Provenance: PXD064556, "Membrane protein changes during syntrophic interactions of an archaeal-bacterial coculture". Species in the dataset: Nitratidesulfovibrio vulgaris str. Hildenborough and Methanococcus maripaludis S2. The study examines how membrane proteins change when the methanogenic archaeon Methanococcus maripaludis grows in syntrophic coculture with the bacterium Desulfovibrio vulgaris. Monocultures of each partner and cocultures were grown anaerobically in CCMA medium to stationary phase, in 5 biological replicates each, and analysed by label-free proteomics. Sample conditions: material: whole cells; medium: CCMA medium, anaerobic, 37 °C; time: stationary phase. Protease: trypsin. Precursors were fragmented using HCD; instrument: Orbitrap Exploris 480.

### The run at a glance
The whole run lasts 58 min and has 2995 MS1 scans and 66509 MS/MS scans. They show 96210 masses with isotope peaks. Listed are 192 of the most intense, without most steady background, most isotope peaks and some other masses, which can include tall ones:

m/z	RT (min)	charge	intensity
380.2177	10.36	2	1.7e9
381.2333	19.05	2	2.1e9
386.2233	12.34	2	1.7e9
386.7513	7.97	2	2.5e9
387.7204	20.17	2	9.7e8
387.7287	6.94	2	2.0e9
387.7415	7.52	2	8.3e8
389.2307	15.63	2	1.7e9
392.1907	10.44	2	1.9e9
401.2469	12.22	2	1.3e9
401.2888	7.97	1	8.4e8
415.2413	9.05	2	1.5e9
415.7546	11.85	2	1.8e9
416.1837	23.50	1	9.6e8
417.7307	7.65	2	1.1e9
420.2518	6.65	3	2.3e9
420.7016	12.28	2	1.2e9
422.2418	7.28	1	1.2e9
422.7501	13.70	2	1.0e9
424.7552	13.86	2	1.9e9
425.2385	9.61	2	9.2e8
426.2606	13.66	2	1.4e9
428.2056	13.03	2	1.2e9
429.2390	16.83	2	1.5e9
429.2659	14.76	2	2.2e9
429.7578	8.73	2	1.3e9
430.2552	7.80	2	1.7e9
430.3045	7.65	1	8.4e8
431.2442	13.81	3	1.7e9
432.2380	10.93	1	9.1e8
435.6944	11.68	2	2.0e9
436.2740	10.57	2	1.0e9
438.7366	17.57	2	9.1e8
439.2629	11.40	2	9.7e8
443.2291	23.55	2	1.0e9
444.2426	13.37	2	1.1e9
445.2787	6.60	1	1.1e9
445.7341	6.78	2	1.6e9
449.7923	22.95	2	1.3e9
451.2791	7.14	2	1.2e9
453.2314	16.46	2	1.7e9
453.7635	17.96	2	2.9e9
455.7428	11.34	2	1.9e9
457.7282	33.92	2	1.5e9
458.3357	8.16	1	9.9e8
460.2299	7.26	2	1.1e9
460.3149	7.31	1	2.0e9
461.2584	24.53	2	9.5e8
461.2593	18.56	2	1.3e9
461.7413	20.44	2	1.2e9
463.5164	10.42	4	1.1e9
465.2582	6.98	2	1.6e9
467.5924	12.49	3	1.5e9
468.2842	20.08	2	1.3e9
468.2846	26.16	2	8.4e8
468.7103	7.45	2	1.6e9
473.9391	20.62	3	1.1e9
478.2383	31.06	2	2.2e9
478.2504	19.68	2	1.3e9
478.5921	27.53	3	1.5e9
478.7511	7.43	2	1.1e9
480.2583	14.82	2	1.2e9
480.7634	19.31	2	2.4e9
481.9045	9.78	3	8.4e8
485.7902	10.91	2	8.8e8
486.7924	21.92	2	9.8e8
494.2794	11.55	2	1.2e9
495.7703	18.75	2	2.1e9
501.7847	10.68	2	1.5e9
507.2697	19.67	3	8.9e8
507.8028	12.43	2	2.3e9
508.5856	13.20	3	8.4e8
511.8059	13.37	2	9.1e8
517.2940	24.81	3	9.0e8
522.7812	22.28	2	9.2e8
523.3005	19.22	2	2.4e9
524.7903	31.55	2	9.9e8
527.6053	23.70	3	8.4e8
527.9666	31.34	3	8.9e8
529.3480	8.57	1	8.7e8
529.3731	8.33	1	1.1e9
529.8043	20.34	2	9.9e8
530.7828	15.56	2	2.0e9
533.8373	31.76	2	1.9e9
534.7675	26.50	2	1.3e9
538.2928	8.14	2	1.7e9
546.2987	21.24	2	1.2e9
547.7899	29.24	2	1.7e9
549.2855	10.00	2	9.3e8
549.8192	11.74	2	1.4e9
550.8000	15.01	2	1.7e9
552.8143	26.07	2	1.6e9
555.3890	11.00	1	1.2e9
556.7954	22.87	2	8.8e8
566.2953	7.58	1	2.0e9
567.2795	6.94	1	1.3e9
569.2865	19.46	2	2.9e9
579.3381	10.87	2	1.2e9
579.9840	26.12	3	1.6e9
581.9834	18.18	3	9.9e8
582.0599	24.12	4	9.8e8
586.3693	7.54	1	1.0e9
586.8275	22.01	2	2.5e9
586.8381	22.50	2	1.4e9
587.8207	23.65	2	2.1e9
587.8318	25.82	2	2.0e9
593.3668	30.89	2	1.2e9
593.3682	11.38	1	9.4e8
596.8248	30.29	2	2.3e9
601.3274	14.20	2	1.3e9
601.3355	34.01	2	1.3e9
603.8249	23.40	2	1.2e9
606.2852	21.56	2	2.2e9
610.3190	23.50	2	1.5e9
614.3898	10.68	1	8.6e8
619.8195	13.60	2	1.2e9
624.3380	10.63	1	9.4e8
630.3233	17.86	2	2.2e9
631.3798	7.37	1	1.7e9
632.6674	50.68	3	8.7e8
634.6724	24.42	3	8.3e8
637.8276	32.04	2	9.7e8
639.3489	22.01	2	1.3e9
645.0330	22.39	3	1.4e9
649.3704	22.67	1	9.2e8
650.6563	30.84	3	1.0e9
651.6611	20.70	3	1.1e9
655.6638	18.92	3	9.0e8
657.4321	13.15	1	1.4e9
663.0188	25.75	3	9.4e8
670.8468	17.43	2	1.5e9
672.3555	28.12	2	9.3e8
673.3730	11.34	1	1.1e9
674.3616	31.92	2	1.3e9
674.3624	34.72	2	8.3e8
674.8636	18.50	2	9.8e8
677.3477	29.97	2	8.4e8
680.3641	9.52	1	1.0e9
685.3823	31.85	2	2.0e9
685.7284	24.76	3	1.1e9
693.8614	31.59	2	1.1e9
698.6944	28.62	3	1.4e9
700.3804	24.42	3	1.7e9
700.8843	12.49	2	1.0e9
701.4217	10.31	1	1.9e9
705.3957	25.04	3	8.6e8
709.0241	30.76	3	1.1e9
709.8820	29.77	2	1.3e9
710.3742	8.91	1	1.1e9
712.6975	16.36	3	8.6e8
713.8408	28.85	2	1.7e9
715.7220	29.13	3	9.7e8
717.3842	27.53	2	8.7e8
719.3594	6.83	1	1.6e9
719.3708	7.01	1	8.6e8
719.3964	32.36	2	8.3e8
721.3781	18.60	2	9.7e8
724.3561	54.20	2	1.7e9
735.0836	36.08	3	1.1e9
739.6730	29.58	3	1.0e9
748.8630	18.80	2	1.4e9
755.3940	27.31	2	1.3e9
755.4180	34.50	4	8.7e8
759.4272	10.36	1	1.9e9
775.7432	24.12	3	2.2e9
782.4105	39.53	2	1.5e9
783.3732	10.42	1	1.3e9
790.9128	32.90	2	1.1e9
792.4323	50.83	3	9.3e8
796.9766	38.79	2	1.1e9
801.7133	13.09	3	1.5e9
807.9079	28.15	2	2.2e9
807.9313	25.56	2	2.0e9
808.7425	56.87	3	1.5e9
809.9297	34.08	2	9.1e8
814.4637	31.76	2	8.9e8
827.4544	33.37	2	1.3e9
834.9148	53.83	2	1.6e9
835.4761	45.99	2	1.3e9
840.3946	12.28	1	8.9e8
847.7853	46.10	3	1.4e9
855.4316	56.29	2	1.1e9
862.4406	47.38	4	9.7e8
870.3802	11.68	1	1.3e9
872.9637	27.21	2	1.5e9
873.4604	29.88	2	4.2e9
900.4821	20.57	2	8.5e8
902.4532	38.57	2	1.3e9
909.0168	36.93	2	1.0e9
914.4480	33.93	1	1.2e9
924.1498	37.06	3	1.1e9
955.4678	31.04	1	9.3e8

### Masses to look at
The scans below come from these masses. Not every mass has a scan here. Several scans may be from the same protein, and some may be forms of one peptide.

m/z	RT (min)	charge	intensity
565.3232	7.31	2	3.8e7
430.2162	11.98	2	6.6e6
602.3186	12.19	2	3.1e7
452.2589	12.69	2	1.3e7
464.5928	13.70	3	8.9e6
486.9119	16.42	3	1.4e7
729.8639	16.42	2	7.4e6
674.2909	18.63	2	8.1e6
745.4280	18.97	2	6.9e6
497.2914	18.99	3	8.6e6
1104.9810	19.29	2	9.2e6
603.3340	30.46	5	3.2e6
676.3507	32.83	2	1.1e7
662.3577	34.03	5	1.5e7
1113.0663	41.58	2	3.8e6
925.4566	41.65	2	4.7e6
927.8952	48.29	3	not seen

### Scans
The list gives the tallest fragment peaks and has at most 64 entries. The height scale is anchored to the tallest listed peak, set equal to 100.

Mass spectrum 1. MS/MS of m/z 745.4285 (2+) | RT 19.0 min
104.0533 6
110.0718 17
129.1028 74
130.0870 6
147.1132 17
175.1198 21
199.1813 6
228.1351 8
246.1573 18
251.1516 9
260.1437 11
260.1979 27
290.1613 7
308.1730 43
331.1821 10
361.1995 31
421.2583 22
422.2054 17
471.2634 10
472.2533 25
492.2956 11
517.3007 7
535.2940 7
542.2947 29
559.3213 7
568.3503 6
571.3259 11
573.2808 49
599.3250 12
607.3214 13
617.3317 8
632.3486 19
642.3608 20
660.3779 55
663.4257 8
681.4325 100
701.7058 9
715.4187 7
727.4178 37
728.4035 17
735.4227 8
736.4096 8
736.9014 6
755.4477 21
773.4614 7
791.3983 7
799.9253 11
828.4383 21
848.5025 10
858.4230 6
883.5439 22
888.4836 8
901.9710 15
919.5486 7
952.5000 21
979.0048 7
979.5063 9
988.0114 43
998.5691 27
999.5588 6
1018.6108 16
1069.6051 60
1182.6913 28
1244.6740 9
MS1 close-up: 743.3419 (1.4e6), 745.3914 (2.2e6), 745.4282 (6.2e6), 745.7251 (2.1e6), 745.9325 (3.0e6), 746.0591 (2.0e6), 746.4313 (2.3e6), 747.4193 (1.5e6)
Peaks accounted for: 1069.6051 is y10 | 660.3779 is y12^2+ | 308.1730 is b3 | 1182.6913 is y11 | 998.5691 is y9 | 472.2533 is y4 | 421.2583 is b4 | 883.5439 is y8 | 755.4477 is y7 | 175.1198 is y1 | 642.3608 is y6 | 246.1573 is y2 | 110.0718 is imm(H) | 1018.6108 is b10 | 607.3214 is b6 | 492.2956 is b5 | 571.3259 is y5 | 848.5025 is b8 | 251.1516 is int HL | 735.4227 is b7 | 919.5486 is b9 | 290.1613 is b3-H2O
Proposed sequence: AVHLADKLAVPEAR 0.99
From: Type 2 DNA topoisomerase 6 subunit A (top6A, A0A7J9P304, Methanococcus maripaludis)
Probably mixed in: MKATFGPEKDQLDKQAADLK [z=3] - 147.1132 is y1 | 260.1437 is b2 | 260.1979 is y2 | 331.1821 is b3 | 517.3007 is y5 | 773.4614 is y7 | 888.4836 is y8

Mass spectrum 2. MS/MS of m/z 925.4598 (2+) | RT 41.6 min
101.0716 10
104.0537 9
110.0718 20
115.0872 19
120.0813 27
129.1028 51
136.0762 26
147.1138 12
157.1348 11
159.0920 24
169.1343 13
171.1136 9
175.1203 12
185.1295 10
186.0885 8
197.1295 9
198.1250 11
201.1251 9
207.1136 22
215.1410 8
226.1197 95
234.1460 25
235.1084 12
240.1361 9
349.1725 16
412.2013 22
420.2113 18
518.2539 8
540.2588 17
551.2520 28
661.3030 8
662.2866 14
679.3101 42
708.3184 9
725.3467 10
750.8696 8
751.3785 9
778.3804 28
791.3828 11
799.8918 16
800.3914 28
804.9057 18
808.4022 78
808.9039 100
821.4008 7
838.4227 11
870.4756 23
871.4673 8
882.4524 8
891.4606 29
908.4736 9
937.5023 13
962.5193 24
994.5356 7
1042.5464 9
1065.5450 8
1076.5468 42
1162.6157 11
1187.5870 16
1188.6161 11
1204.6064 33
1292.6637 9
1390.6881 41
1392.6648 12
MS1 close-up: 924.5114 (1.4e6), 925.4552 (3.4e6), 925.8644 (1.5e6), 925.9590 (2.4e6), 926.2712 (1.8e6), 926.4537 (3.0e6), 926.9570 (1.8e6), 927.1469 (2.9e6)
Peaks accounted for: 808.9039 is y14^2+ 13C | 226.1197 is int PQ | 808.4022 is y14^2+ | 129.1028 is y1-H2O | 1076.5468 is y10 | 679.3101 is y6 | 1390.6881 is y12 | 1204.6064 is y11 | 891.4606 is y8 | 778.3804 is y7 | 800.3914 is y14-NH3^2+ 13C | 551.2520 is y5 | 120.0813 is imm(F) | 234.1460 is y2 | 159.0920 is imm(W) | 207.1136 is a2 | 412.2013 is int PQW | 420.2113 is y4 | 540.2588 is int PQWQ | 799.8918 is y14-NH3^2+ | 349.1725 is y3 | 1187.5870 is y11-NH3 | 662.2866 is y6-NH3 | 147.1138 is y1 | 235.1084 is b2 | 198.1250 is int PQ-CO | 157.1348 is int AL-CO | 185.1295 is int AL | 101.0716 is imm(Q) | 104.0537 is imm(M) | 186.0885 is int NA | 750.8696 is y13-H2O^2+ | 661.3030 is y6-H2O
Proposed sequence: SFPQWQNALVQMADSK 0.99
From: Type 2 DNA topoisomerase 6 subunit A (top6A, A0A7J9P304, Methanococcus maripaludis)

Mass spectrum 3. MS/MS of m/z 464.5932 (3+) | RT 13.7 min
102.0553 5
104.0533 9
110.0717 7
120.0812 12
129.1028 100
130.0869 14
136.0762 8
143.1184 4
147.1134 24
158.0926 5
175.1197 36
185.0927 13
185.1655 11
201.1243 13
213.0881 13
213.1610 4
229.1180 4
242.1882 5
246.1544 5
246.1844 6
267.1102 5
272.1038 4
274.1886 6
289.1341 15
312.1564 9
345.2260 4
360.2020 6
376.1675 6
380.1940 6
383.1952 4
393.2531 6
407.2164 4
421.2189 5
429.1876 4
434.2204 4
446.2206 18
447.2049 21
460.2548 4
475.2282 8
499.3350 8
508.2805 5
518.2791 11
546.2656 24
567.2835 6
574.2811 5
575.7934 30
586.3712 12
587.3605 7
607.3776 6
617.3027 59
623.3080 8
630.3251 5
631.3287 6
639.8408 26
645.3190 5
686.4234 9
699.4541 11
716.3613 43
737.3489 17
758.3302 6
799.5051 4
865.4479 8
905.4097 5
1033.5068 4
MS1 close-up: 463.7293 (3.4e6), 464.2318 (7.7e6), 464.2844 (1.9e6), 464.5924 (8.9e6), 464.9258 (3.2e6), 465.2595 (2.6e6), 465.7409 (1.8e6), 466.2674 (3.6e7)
Peaks accounted for: 129.1028 is y1-H2O | 575.7934 is y10^2+ | 639.8408 is y11^2+ | 147.1134 is y1 | 737.3489 is y6 | 130.0869 is y1-NH3 | 120.0812 is imm(F) | 518.2791 is y9^2+ | 312.1564 is y5^2+ | 623.3080 is y5 | 865.4479 is y7 | 631.3287 is y11-NH3^2+ | 393.2531 is y3 | 567.2835 is y10-NH3^2+ | 246.1844 is y2 | 508.2805 is y4 | 242.1882 is b2
Proposed sequence: LKDGLKNDDFVK 0.99
From: Type 2 DNA topoisomerase 6 subunit A (top6A, A0A7J9P304, Methanococcus maripaludis)

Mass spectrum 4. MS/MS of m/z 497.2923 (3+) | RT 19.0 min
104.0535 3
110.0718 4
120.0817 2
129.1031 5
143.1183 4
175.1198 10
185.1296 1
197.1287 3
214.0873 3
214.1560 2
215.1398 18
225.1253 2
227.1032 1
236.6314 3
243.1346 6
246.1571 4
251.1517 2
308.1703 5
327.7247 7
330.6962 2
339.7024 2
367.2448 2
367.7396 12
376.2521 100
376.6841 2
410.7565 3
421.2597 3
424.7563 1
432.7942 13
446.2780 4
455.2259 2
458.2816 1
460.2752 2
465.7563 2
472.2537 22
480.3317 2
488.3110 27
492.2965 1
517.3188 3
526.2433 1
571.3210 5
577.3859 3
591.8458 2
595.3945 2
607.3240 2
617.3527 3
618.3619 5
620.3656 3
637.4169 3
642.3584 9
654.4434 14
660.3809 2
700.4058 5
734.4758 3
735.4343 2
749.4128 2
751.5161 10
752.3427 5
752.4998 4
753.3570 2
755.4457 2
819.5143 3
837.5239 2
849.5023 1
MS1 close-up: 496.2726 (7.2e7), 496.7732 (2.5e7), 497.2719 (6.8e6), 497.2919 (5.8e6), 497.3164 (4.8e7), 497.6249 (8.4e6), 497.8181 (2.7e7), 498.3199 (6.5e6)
Same neutral mass as scan 1, in a different charge state and at about the same time. Shared peaks include scan 1's b6, y1, y2, y4, y5, y6, y7 and y12^2+.
Peaks accounted for: 472.2537 is y4 | 175.1198 is y1 | 642.3584 is y6 | 571.3210 is y5 | 308.1703 is b3 | 246.1571 is y2 | 110.0718 is imm(H) | 143.1183 is a2 | 236.6314 is y4^2+ | 421.2597 is b4 | 660.3809 is y12^2+ | 607.3240 is b6 | 755.4457 is y7 | 460.2752 is b9^2+ | 455.2259 is y4-NH3 | 591.8458 is y11^2+ | 492.2965 is b5 | 424.7563 is b8^2+
Proposed sequence: AVHLADKLAVPEAR 0.99
From: Type 2 DNA topoisomerase 6 subunit A (top6A, A0A7J9P304, Methanococcus maripaludis)

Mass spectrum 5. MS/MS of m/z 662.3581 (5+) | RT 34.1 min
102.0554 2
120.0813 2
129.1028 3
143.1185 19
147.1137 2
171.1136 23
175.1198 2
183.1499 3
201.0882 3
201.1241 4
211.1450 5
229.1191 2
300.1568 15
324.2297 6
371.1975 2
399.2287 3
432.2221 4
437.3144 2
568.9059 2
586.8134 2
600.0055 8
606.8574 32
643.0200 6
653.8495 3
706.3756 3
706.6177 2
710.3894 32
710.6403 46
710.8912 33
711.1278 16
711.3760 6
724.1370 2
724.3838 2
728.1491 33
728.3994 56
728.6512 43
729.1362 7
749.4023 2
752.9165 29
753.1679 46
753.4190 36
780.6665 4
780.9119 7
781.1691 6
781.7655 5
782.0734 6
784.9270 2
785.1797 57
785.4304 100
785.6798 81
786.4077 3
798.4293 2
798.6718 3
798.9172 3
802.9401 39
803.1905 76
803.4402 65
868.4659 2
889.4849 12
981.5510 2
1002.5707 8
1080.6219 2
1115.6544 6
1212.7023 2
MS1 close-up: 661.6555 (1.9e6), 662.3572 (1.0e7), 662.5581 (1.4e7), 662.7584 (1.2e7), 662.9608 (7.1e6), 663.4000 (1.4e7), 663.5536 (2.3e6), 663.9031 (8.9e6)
Peaks accounted for: none made
Proposed sequence: none found

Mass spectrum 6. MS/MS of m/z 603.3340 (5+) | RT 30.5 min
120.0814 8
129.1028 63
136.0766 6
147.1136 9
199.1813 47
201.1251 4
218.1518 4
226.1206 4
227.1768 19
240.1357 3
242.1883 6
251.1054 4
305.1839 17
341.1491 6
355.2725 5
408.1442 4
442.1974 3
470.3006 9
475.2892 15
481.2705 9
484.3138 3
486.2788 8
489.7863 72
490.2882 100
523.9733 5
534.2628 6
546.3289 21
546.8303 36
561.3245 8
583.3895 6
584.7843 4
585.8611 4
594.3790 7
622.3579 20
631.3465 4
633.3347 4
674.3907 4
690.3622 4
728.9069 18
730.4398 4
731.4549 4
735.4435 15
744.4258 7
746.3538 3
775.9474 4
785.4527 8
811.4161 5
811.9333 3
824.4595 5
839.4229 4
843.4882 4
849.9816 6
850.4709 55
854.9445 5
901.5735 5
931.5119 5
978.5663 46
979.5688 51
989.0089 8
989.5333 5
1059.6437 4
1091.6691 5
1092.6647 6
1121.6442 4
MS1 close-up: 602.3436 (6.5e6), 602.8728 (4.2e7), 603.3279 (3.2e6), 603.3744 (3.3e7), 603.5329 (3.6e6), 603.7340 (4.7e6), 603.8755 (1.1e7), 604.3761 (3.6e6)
Peaks accounted for: 199.1813 is a2 | 227.1768 is b2 | 728.9069 is y12^2+ | 486.2788 is y12^3+ | 785.4527 is y13^2+ | 989.0089 is y16^2+ | 561.3245 is y9^2+ | 136.0766 is imm(Y) | 849.9816 is y14^2+ | 824.4595 is b8 | 811.4161 is y20^3+ | 931.5119 is y15^2+ | 523.9733 is y13^3+ | 1121.6442 is y9 | 484.3138 is b5
Proposed sequence: LIGVTPQDIVDYELPTHPLKDHDIKR 0.90
From: Type 2 DNA topoisomerase 6 subunit A (top6A, A0A7J9P304, Methanococcus maripaludis)
Probably mixed in: LLKDLFGISAK [z=2] - 147.1136 is y1 | 218.1518 is y2 | 305.1839 is y3 | 355.2725 is b3 | 470.3006 is b4 | 475.2892 is y5 | 583.3895 is b5 | 622.3579 is y6 | 735.4435 is y7 | 850.4709 is y8 | 978.5663 is y9

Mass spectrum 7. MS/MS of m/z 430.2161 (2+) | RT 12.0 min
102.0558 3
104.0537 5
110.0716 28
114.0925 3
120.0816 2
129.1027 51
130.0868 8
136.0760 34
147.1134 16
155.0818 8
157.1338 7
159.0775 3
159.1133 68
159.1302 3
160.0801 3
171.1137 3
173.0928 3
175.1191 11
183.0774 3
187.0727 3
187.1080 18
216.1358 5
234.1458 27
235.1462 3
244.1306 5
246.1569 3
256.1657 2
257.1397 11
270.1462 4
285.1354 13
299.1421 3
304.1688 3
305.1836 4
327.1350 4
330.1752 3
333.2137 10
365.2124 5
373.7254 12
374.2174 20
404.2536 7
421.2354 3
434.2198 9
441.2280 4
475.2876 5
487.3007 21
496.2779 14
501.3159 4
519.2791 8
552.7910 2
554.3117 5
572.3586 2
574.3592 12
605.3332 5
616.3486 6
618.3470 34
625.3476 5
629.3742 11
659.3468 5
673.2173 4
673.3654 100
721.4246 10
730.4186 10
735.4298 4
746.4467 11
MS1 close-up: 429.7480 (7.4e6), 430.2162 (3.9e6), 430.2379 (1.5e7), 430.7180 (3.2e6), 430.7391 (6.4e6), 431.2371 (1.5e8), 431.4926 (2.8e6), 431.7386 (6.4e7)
Peaks accounted for: 129.1027 is y1-H2O | 136.0760 is imm(Y) | 234.1458 is y2 | 147.1134 is y1 | 496.2779 is y4 | 333.2137 is y3 | 130.0868 is y1-NH3 | 659.3468 is y5 | 216.1358 is y2-H2O | 173.0928 is a2 | 102.0558 is a1 | 183.0774 is b2-H2O | 330.1752 is y5^2+
Proposed sequence: EAYYVSK 0.98
From: Type 2 DNA topoisomerase 6 subunit A (top6A, A0A7J9P304, Methanococcus maripaludis)
Probably mixed in: HFVGLASK [z=2] - 285.1354 is b2 | 305.1836 is y3 | 441.2280 is b4 | 475.2876 is y5 | 554.3117 is b5 | 574.3592 is y6 | 625.3476 is b6 | 721.4246 is y7

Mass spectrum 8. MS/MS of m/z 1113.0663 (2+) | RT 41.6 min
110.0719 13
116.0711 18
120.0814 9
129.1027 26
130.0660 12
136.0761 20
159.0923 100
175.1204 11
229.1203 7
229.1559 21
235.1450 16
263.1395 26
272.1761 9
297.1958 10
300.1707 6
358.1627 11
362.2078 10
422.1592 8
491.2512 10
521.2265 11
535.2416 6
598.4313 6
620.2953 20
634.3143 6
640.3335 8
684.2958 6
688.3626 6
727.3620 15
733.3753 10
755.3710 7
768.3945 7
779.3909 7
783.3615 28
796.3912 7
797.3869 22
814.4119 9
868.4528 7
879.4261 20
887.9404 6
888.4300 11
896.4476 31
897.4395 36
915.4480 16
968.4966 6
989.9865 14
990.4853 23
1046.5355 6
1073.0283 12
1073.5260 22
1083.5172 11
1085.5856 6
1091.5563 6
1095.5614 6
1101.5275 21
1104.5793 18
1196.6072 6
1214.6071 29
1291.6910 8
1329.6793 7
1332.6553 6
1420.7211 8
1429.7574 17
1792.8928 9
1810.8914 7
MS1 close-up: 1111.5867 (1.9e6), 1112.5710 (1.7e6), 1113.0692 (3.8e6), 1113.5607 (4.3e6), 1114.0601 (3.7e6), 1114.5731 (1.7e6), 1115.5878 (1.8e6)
Peaks accounted for: 159.0923 is imm(W) | 897.4395 is b16-NH3^2+ | 896.4476 is b7 | 1214.6071 is y11-H2O | 783.3615 is b6 | 263.1395 is b2 | 990.4853 is b17-NH3^2+ | 229.1559 is y2 | 620.2953 is b5 | 136.0761 is imm(Y) | 116.0711 is y1 | 235.1450 is a2 | 989.9865 is b17-H2O^2+ | 521.2265 is int VEEY | 358.1627 is int VEE | 297.1958 is int PAK | 362.2078 is b3 | 491.2512 is b4 | 272.1761 is int WL-CO | 1792.8928 is b16-H2O | 1291.6910 is b11 | 640.3335 is int PAKVED | 422.1592 is int EEY | 1420.7211 is b12 | 768.3945 is b13^2+ | 229.1203 is int VE | 1810.8914 is b16 | 868.4528 is a7 | 1329.6793 is y12 | 1046.5355 is b9-H2O | 535.2416 is int EEYL | 300.1707 is int WL
Proposed sequence: YVVEEYLPAKVEDSSTWLP 0.99
From: Type 2 DNA topoisomerase 6 subunit A (top6A, A0A7J9P304, Methanococcus maripaludis)

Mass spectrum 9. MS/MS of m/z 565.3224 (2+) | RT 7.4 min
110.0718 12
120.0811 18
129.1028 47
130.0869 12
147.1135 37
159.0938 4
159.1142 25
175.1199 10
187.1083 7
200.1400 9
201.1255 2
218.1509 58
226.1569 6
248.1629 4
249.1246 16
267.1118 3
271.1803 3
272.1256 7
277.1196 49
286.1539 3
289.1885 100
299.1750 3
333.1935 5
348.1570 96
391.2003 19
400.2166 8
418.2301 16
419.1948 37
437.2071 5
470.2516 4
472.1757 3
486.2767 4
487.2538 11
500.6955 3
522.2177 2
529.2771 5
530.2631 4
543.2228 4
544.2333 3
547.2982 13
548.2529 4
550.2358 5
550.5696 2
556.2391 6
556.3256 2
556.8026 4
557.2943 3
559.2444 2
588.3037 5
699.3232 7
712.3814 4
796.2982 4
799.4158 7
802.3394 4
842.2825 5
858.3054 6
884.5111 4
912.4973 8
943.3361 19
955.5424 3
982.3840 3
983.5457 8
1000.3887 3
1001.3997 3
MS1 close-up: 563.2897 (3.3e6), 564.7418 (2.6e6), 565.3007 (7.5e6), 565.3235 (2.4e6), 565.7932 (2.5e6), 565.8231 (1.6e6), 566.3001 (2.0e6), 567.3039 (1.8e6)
Peaks accounted for: 218.1509 is y2 | 129.1028 is y1-H2O | 147.1135 is y1 | 391.2003 is b7-H2O^2+ | 130.0869 is y1-NH3 | 200.1400 is y2-H2O | 400.2166 is b7^2+ | 912.4973 is b8 | 983.5457 is b9 | 799.4158 is b7 | 556.8026 is p-NH3^2+ | 712.3814 is b6 | 955.5424 is a9 | 201.1255 is y2-NH3 | 556.3256 is p-H2O^2+
Proposed sequence: VRAEQQSLAK 0.90
From: Type 2 DNA topoisomerase 6 subunit A (top6A, A0A7J9P304, Methanococcus maripaludis)

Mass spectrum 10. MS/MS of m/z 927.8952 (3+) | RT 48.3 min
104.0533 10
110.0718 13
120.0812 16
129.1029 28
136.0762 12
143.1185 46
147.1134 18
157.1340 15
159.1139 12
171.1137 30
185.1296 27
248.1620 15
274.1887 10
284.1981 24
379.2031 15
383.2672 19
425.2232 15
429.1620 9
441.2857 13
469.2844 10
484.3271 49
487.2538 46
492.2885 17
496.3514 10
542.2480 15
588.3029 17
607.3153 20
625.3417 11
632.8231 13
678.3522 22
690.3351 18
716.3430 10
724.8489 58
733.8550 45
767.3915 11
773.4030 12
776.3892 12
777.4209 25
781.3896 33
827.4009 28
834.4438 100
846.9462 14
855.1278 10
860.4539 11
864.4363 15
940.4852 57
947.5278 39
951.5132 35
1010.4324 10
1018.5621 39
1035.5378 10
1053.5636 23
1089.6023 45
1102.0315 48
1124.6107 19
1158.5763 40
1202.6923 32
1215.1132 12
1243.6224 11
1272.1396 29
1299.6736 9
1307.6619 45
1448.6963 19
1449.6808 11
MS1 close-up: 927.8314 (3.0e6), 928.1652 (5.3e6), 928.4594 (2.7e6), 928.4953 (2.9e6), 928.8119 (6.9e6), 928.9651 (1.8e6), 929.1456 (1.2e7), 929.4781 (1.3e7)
Peaks accounted for: none made
Proposed sequence: no peptide assigned
Seems to contain ions of: AVLVLGHM[+15.9949]NPDTDSIIAAIGVADLMTK [z=3] - 147.1134 is y1 | 171.1137 is b2 | 248.1620 is y2 | 284.1981 is b3 | 379.2031 is y3 | 383.2672 is b4 | 492.2885 is y4 | 496.3514 is b5 | 607.3153 is y5 | 678.3522 is y6 | 777.4209 is y7 | 834.4438 is y8 | 947.5278 is y9 | 951.5132 is b9 | 1018.5621 is y10 | 1089.6023 is y11

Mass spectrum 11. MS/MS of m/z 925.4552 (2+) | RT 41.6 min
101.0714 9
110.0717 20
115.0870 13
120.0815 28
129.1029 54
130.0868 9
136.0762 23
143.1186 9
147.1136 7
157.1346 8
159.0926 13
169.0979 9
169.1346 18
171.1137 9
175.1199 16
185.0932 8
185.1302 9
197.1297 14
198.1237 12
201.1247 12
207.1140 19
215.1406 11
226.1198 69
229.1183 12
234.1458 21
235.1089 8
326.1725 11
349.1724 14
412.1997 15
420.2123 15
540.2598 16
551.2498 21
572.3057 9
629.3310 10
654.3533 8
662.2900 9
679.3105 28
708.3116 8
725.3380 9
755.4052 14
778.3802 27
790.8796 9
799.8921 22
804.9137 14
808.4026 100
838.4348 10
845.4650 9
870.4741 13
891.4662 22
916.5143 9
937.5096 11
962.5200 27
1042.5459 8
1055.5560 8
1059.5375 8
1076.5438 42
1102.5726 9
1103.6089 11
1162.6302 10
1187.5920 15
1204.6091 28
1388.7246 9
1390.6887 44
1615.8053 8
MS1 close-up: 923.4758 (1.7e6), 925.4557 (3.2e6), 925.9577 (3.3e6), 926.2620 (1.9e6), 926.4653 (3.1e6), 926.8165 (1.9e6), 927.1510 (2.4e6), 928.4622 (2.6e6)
The same precursor as scan 2 and at about the same time. Recurring here: scan 2's y5, y6, y7, y8, y10, y11, y12 and y14^2+.
Peaks accounted for: 808.4026 is y14^2+ | 226.1198 is int PQ | 129.1029 is y1-H2O | 1390.6887 is y12 | 1076.5438 is y10 | 120.0815 is imm(F) | 679.3105 is y6 | 1204.6091 is y11 | 778.3802 is y7 | 799.8921 is y14-NH3^2+ | 891.4662 is y8 | 551.2498 is y5 | 234.1458 is y2 | 207.1140 is a2 | 540.2598 is int PQWQ | 1187.5920 is y11-NH3 | 420.2123 is y4 | 412.1997 is int PQW | 349.1724 is y3 | 159.0926 is imm(W) | 198.1237 is int PQ-CO | 185.1302 is int AL | 725.3380 is int PQWQNA | 662.2900 is y6-NH3 | 130.0868 is y1-NH3 | 101.0714 is imm(Q) | 157.1346 is int AL-CO | 1615.8053 is y14 | 235.1089 is b2 | 147.1136 is y1
Proposed sequence: SFPQWQNALVQMADSK 0.99
From: Type 2 DNA topoisomerase 6 subunit A (top6A, A0A7J9P304, Methanococcus maripaludis)

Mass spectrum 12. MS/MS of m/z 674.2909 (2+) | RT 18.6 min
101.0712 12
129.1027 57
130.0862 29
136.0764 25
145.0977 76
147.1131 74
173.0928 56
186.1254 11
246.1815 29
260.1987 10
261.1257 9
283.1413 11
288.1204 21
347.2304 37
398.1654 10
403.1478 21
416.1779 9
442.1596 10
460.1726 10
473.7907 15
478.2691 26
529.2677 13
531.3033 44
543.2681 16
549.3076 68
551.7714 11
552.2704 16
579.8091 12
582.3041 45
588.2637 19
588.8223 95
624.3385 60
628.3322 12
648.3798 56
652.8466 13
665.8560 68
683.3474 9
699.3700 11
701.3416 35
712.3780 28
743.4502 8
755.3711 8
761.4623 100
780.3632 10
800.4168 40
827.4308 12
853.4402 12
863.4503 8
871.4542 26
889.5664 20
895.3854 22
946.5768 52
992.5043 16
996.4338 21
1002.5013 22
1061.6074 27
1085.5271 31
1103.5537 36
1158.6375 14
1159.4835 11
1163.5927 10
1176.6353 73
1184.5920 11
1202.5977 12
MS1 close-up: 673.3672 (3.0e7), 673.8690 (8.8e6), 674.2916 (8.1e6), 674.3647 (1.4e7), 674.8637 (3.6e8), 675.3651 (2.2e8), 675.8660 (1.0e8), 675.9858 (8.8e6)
Peaks accounted for: 136.0764 is imm(Y) | 895.3854 is y7 | 996.4338 is y8 | 1159.4835 is y9 | 780.3632 is y6
Proposed sequence: STYTDEEFEAR 0.90
From: tRNA (guanosine(18)-2'-O)-methyltransferase (trmH, Q729J5, Nitratidesulfovibrio vulgaris)
Probably mixed in: TADDGKLVAMTVK [z=2] - 147.1131 is y1 | 173.0928 is b2 | 246.1815 is y2 | 288.1204 is b3 | 347.2304 is y3 | 403.1478 is b4 | 478.2691 is y4 | 549.3076 is y5 | 588.2637 is b6 | 648.3798 is y6 | 701.3416 is b7 | 761.4623 is y7 | 800.4168 is b8 | 871.4542 is b9 | 946.5768 is y9 | 1061.6074 is y10 | 1176.6353 is y11

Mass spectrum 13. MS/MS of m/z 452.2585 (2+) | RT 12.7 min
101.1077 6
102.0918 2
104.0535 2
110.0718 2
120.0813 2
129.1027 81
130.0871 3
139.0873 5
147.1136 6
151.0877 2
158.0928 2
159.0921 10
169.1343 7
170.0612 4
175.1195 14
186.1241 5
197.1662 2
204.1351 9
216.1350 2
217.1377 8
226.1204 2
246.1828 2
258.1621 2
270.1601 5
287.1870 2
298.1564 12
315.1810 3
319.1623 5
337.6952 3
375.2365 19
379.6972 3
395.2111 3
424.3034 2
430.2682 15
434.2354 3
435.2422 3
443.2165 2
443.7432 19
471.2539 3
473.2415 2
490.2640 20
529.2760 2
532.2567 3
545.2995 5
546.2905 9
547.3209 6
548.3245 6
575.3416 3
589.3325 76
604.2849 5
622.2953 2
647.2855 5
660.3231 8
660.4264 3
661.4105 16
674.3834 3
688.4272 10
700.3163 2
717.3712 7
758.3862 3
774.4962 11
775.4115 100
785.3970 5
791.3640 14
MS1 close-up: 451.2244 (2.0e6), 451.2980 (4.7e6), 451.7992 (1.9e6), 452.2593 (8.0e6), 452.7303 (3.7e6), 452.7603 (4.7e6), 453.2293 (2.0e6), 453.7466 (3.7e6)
Peaks accounted for: 775.4115 is y6 | 589.3325 is y5 | 490.2640 is y4 | 443.7432 is p-NH3^2+ | 375.2365 is y3 | 175.1195 is y1 | 298.1564 is b2-NH3 | 159.0921 is imm(W) | 101.1077 is a1 | 379.6972 is y6-NH3^2+ | 758.3862 is y6-NH3 | 315.1810 is b2 | 529.2760 is b4 | 473.2415 is y4-NH3 | 158.0928 is y1-NH3 | 287.1870 is a2
Proposed sequence: KWVDTVR 0.99
From: tRNA (guanosine(18)-2'-O)-methyltransferase (trmH, Q729J5, Nitratidesulfovibrio vulgaris)

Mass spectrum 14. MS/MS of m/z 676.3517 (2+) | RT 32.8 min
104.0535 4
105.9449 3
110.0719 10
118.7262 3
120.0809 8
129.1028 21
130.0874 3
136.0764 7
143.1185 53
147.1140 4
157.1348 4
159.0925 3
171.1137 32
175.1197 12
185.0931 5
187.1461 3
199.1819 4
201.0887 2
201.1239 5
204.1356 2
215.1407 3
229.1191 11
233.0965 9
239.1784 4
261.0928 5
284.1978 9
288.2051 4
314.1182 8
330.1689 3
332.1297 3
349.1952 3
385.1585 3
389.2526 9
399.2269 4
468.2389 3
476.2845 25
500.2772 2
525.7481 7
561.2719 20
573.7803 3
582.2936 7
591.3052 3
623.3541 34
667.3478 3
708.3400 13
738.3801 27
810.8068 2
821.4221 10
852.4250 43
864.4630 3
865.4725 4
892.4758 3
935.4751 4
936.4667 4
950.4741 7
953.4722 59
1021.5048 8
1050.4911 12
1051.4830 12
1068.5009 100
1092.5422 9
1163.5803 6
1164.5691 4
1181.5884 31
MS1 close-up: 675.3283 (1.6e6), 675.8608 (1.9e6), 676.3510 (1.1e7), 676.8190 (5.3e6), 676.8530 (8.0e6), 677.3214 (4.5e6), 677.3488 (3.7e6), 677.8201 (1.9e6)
Peaks accounted for: 1068.5009 is y9 | 953.4722 is y8 | 143.1185 is a2 | 852.4250 is y7 | 623.3541 is y5 | 171.1137 is b2 | 1181.5884 is y10 | 738.3801 is y6 | 476.2845 is y4 | 1051.4830 is y9-NH3 | 175.1197 is y1 | 1050.4911 is y9-H2O | 229.1191 is int LD | 284.1978 is b3 | 389.2526 is y3 | 120.0809 is imm(F) | 582.2936 is y10-H2O^2+ | 525.7481 is y9-H2O^2+ | 1163.5803 is y10-H2O | 201.1239 is int LD-CO | 288.2051 is y2 | 399.2269 is b4 | 1164.5691 is y10-NH3 | 667.3478 is p-H2O^2+ | 330.1689 is int LDT | 215.1407 is int TL | 187.1461 is int TL-CO | 468.2389 is y8-H2O^2+ | 500.2772 is b5
Proposed sequence: GLLDTNDFSTLR 0.99
From: Type 2 DNA topoisomerase 6 subunit A (top6A, A0A7J9P304, Methanococcus maripaludis)
Probably mixed in: EMAAELFPDAMK [z=2] - 147.1140 is y1 | 261.0928 is b2 | 332.1297 is b3 | 561.2719 is y5 | 708.3400 is y6 | 821.4221 is y7 | 950.4741 is y8 | 1021.5048 is y9 | 1092.5422 is y10

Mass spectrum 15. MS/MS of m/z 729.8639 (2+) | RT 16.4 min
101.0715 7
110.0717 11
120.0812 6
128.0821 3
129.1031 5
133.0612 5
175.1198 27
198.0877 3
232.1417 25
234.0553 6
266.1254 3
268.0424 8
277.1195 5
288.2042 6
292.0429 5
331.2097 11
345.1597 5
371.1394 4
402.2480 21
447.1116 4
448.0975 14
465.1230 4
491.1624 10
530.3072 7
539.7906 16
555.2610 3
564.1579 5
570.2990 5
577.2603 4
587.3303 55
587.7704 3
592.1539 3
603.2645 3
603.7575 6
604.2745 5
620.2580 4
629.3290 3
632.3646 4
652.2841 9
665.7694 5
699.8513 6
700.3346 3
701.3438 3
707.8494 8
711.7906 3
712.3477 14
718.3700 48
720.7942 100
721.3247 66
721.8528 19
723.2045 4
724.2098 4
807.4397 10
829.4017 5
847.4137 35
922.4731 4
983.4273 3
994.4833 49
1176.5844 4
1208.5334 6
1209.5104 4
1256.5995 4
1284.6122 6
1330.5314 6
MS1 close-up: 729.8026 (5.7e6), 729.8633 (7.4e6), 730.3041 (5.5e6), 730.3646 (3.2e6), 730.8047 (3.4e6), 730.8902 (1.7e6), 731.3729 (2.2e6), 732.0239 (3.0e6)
Peaks accounted for: 175.1198 is y1 | 539.7906 is y9^2+ | 110.0717 is imm(H) | 807.4397 is y7 | 652.2841 is b5 | 101.0715 is imm(Q) | 1284.6122 is b11 | 288.2042 is y2 | 1176.5844 is y10-NH3 | 577.2603 is b10-H2O^2+ | 922.4731 is y8 | 983.4273 is b8 | 266.1254 is b2
Proposed sequence: HQDRDSLMSTLR 0.90
From: tRNA (guanosine(18)-2'-O)-methyltransferase (trmH, Q729J5, Nitratidesulfovibrio vulgaris)

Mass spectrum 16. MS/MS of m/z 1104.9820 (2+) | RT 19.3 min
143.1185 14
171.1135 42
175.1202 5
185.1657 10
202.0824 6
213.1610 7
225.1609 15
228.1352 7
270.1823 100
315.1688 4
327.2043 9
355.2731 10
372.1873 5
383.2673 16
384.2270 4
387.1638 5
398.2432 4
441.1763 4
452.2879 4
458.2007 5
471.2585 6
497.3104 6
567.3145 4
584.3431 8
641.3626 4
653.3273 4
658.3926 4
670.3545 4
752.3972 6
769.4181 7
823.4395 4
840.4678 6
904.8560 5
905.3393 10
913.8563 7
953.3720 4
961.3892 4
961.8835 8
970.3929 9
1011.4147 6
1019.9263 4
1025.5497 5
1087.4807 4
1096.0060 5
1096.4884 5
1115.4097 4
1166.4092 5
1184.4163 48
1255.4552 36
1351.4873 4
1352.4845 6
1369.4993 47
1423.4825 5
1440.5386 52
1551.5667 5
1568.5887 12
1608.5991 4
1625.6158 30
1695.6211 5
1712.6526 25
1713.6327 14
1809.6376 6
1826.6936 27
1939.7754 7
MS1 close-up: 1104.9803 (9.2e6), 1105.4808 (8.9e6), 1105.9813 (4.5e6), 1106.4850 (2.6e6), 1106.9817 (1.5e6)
Peaks accounted for: none made
Proposed sequence: no reliable match

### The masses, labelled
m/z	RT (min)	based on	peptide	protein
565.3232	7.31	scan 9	VRAEQQSLAK	top6A
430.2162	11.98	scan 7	EAYYVSK	top6A
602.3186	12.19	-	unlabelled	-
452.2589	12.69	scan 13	KWVDTVR	trmH
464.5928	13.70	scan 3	LKDGLKNDDFVK	top6A
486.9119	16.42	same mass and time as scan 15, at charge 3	HQDRDSLMSTLR	trmH
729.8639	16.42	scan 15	HQDRDSLMSTLR	trmH
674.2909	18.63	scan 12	STYTDEEFEAR	trmH
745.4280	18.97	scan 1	AVHLADKLAVPEAR	top6A
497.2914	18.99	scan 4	AVHLADKLAVPEAR	top6A
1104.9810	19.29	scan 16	unlabelled	-
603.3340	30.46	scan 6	LIGVTPQDIVDYELPTHPLKDHDIKR	top6A
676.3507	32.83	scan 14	GLLDTNDFSTLR	top6A
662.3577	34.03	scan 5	unlabelled	-
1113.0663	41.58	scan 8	YVVEEYLPAKVEDSSTWLP	top6A
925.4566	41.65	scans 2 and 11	SFPQWQNALVQMADSK	top6A
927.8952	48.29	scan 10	unlabelled	-

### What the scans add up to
- Scans 1, 2, 3, 4, 6, 7, 8, 9, 11 and 14: 8 peptides of Type 2 DNA topoisomerase 6 subunit A (top6A, A0A7J9P304, Methanococcus maripaludis). These scans cover residues 83-101, 265-342 and 347-365 of its 365 residues.
- Scans 12, 13 and 15: 3 peptides of tRNA (guanosine(18)-2'-O)-methyltransferase (trmH, Q729J5, Nitratidesulfovibrio vulgaris). These scans cover residues 74-92 and 179-189 of its 196 residues.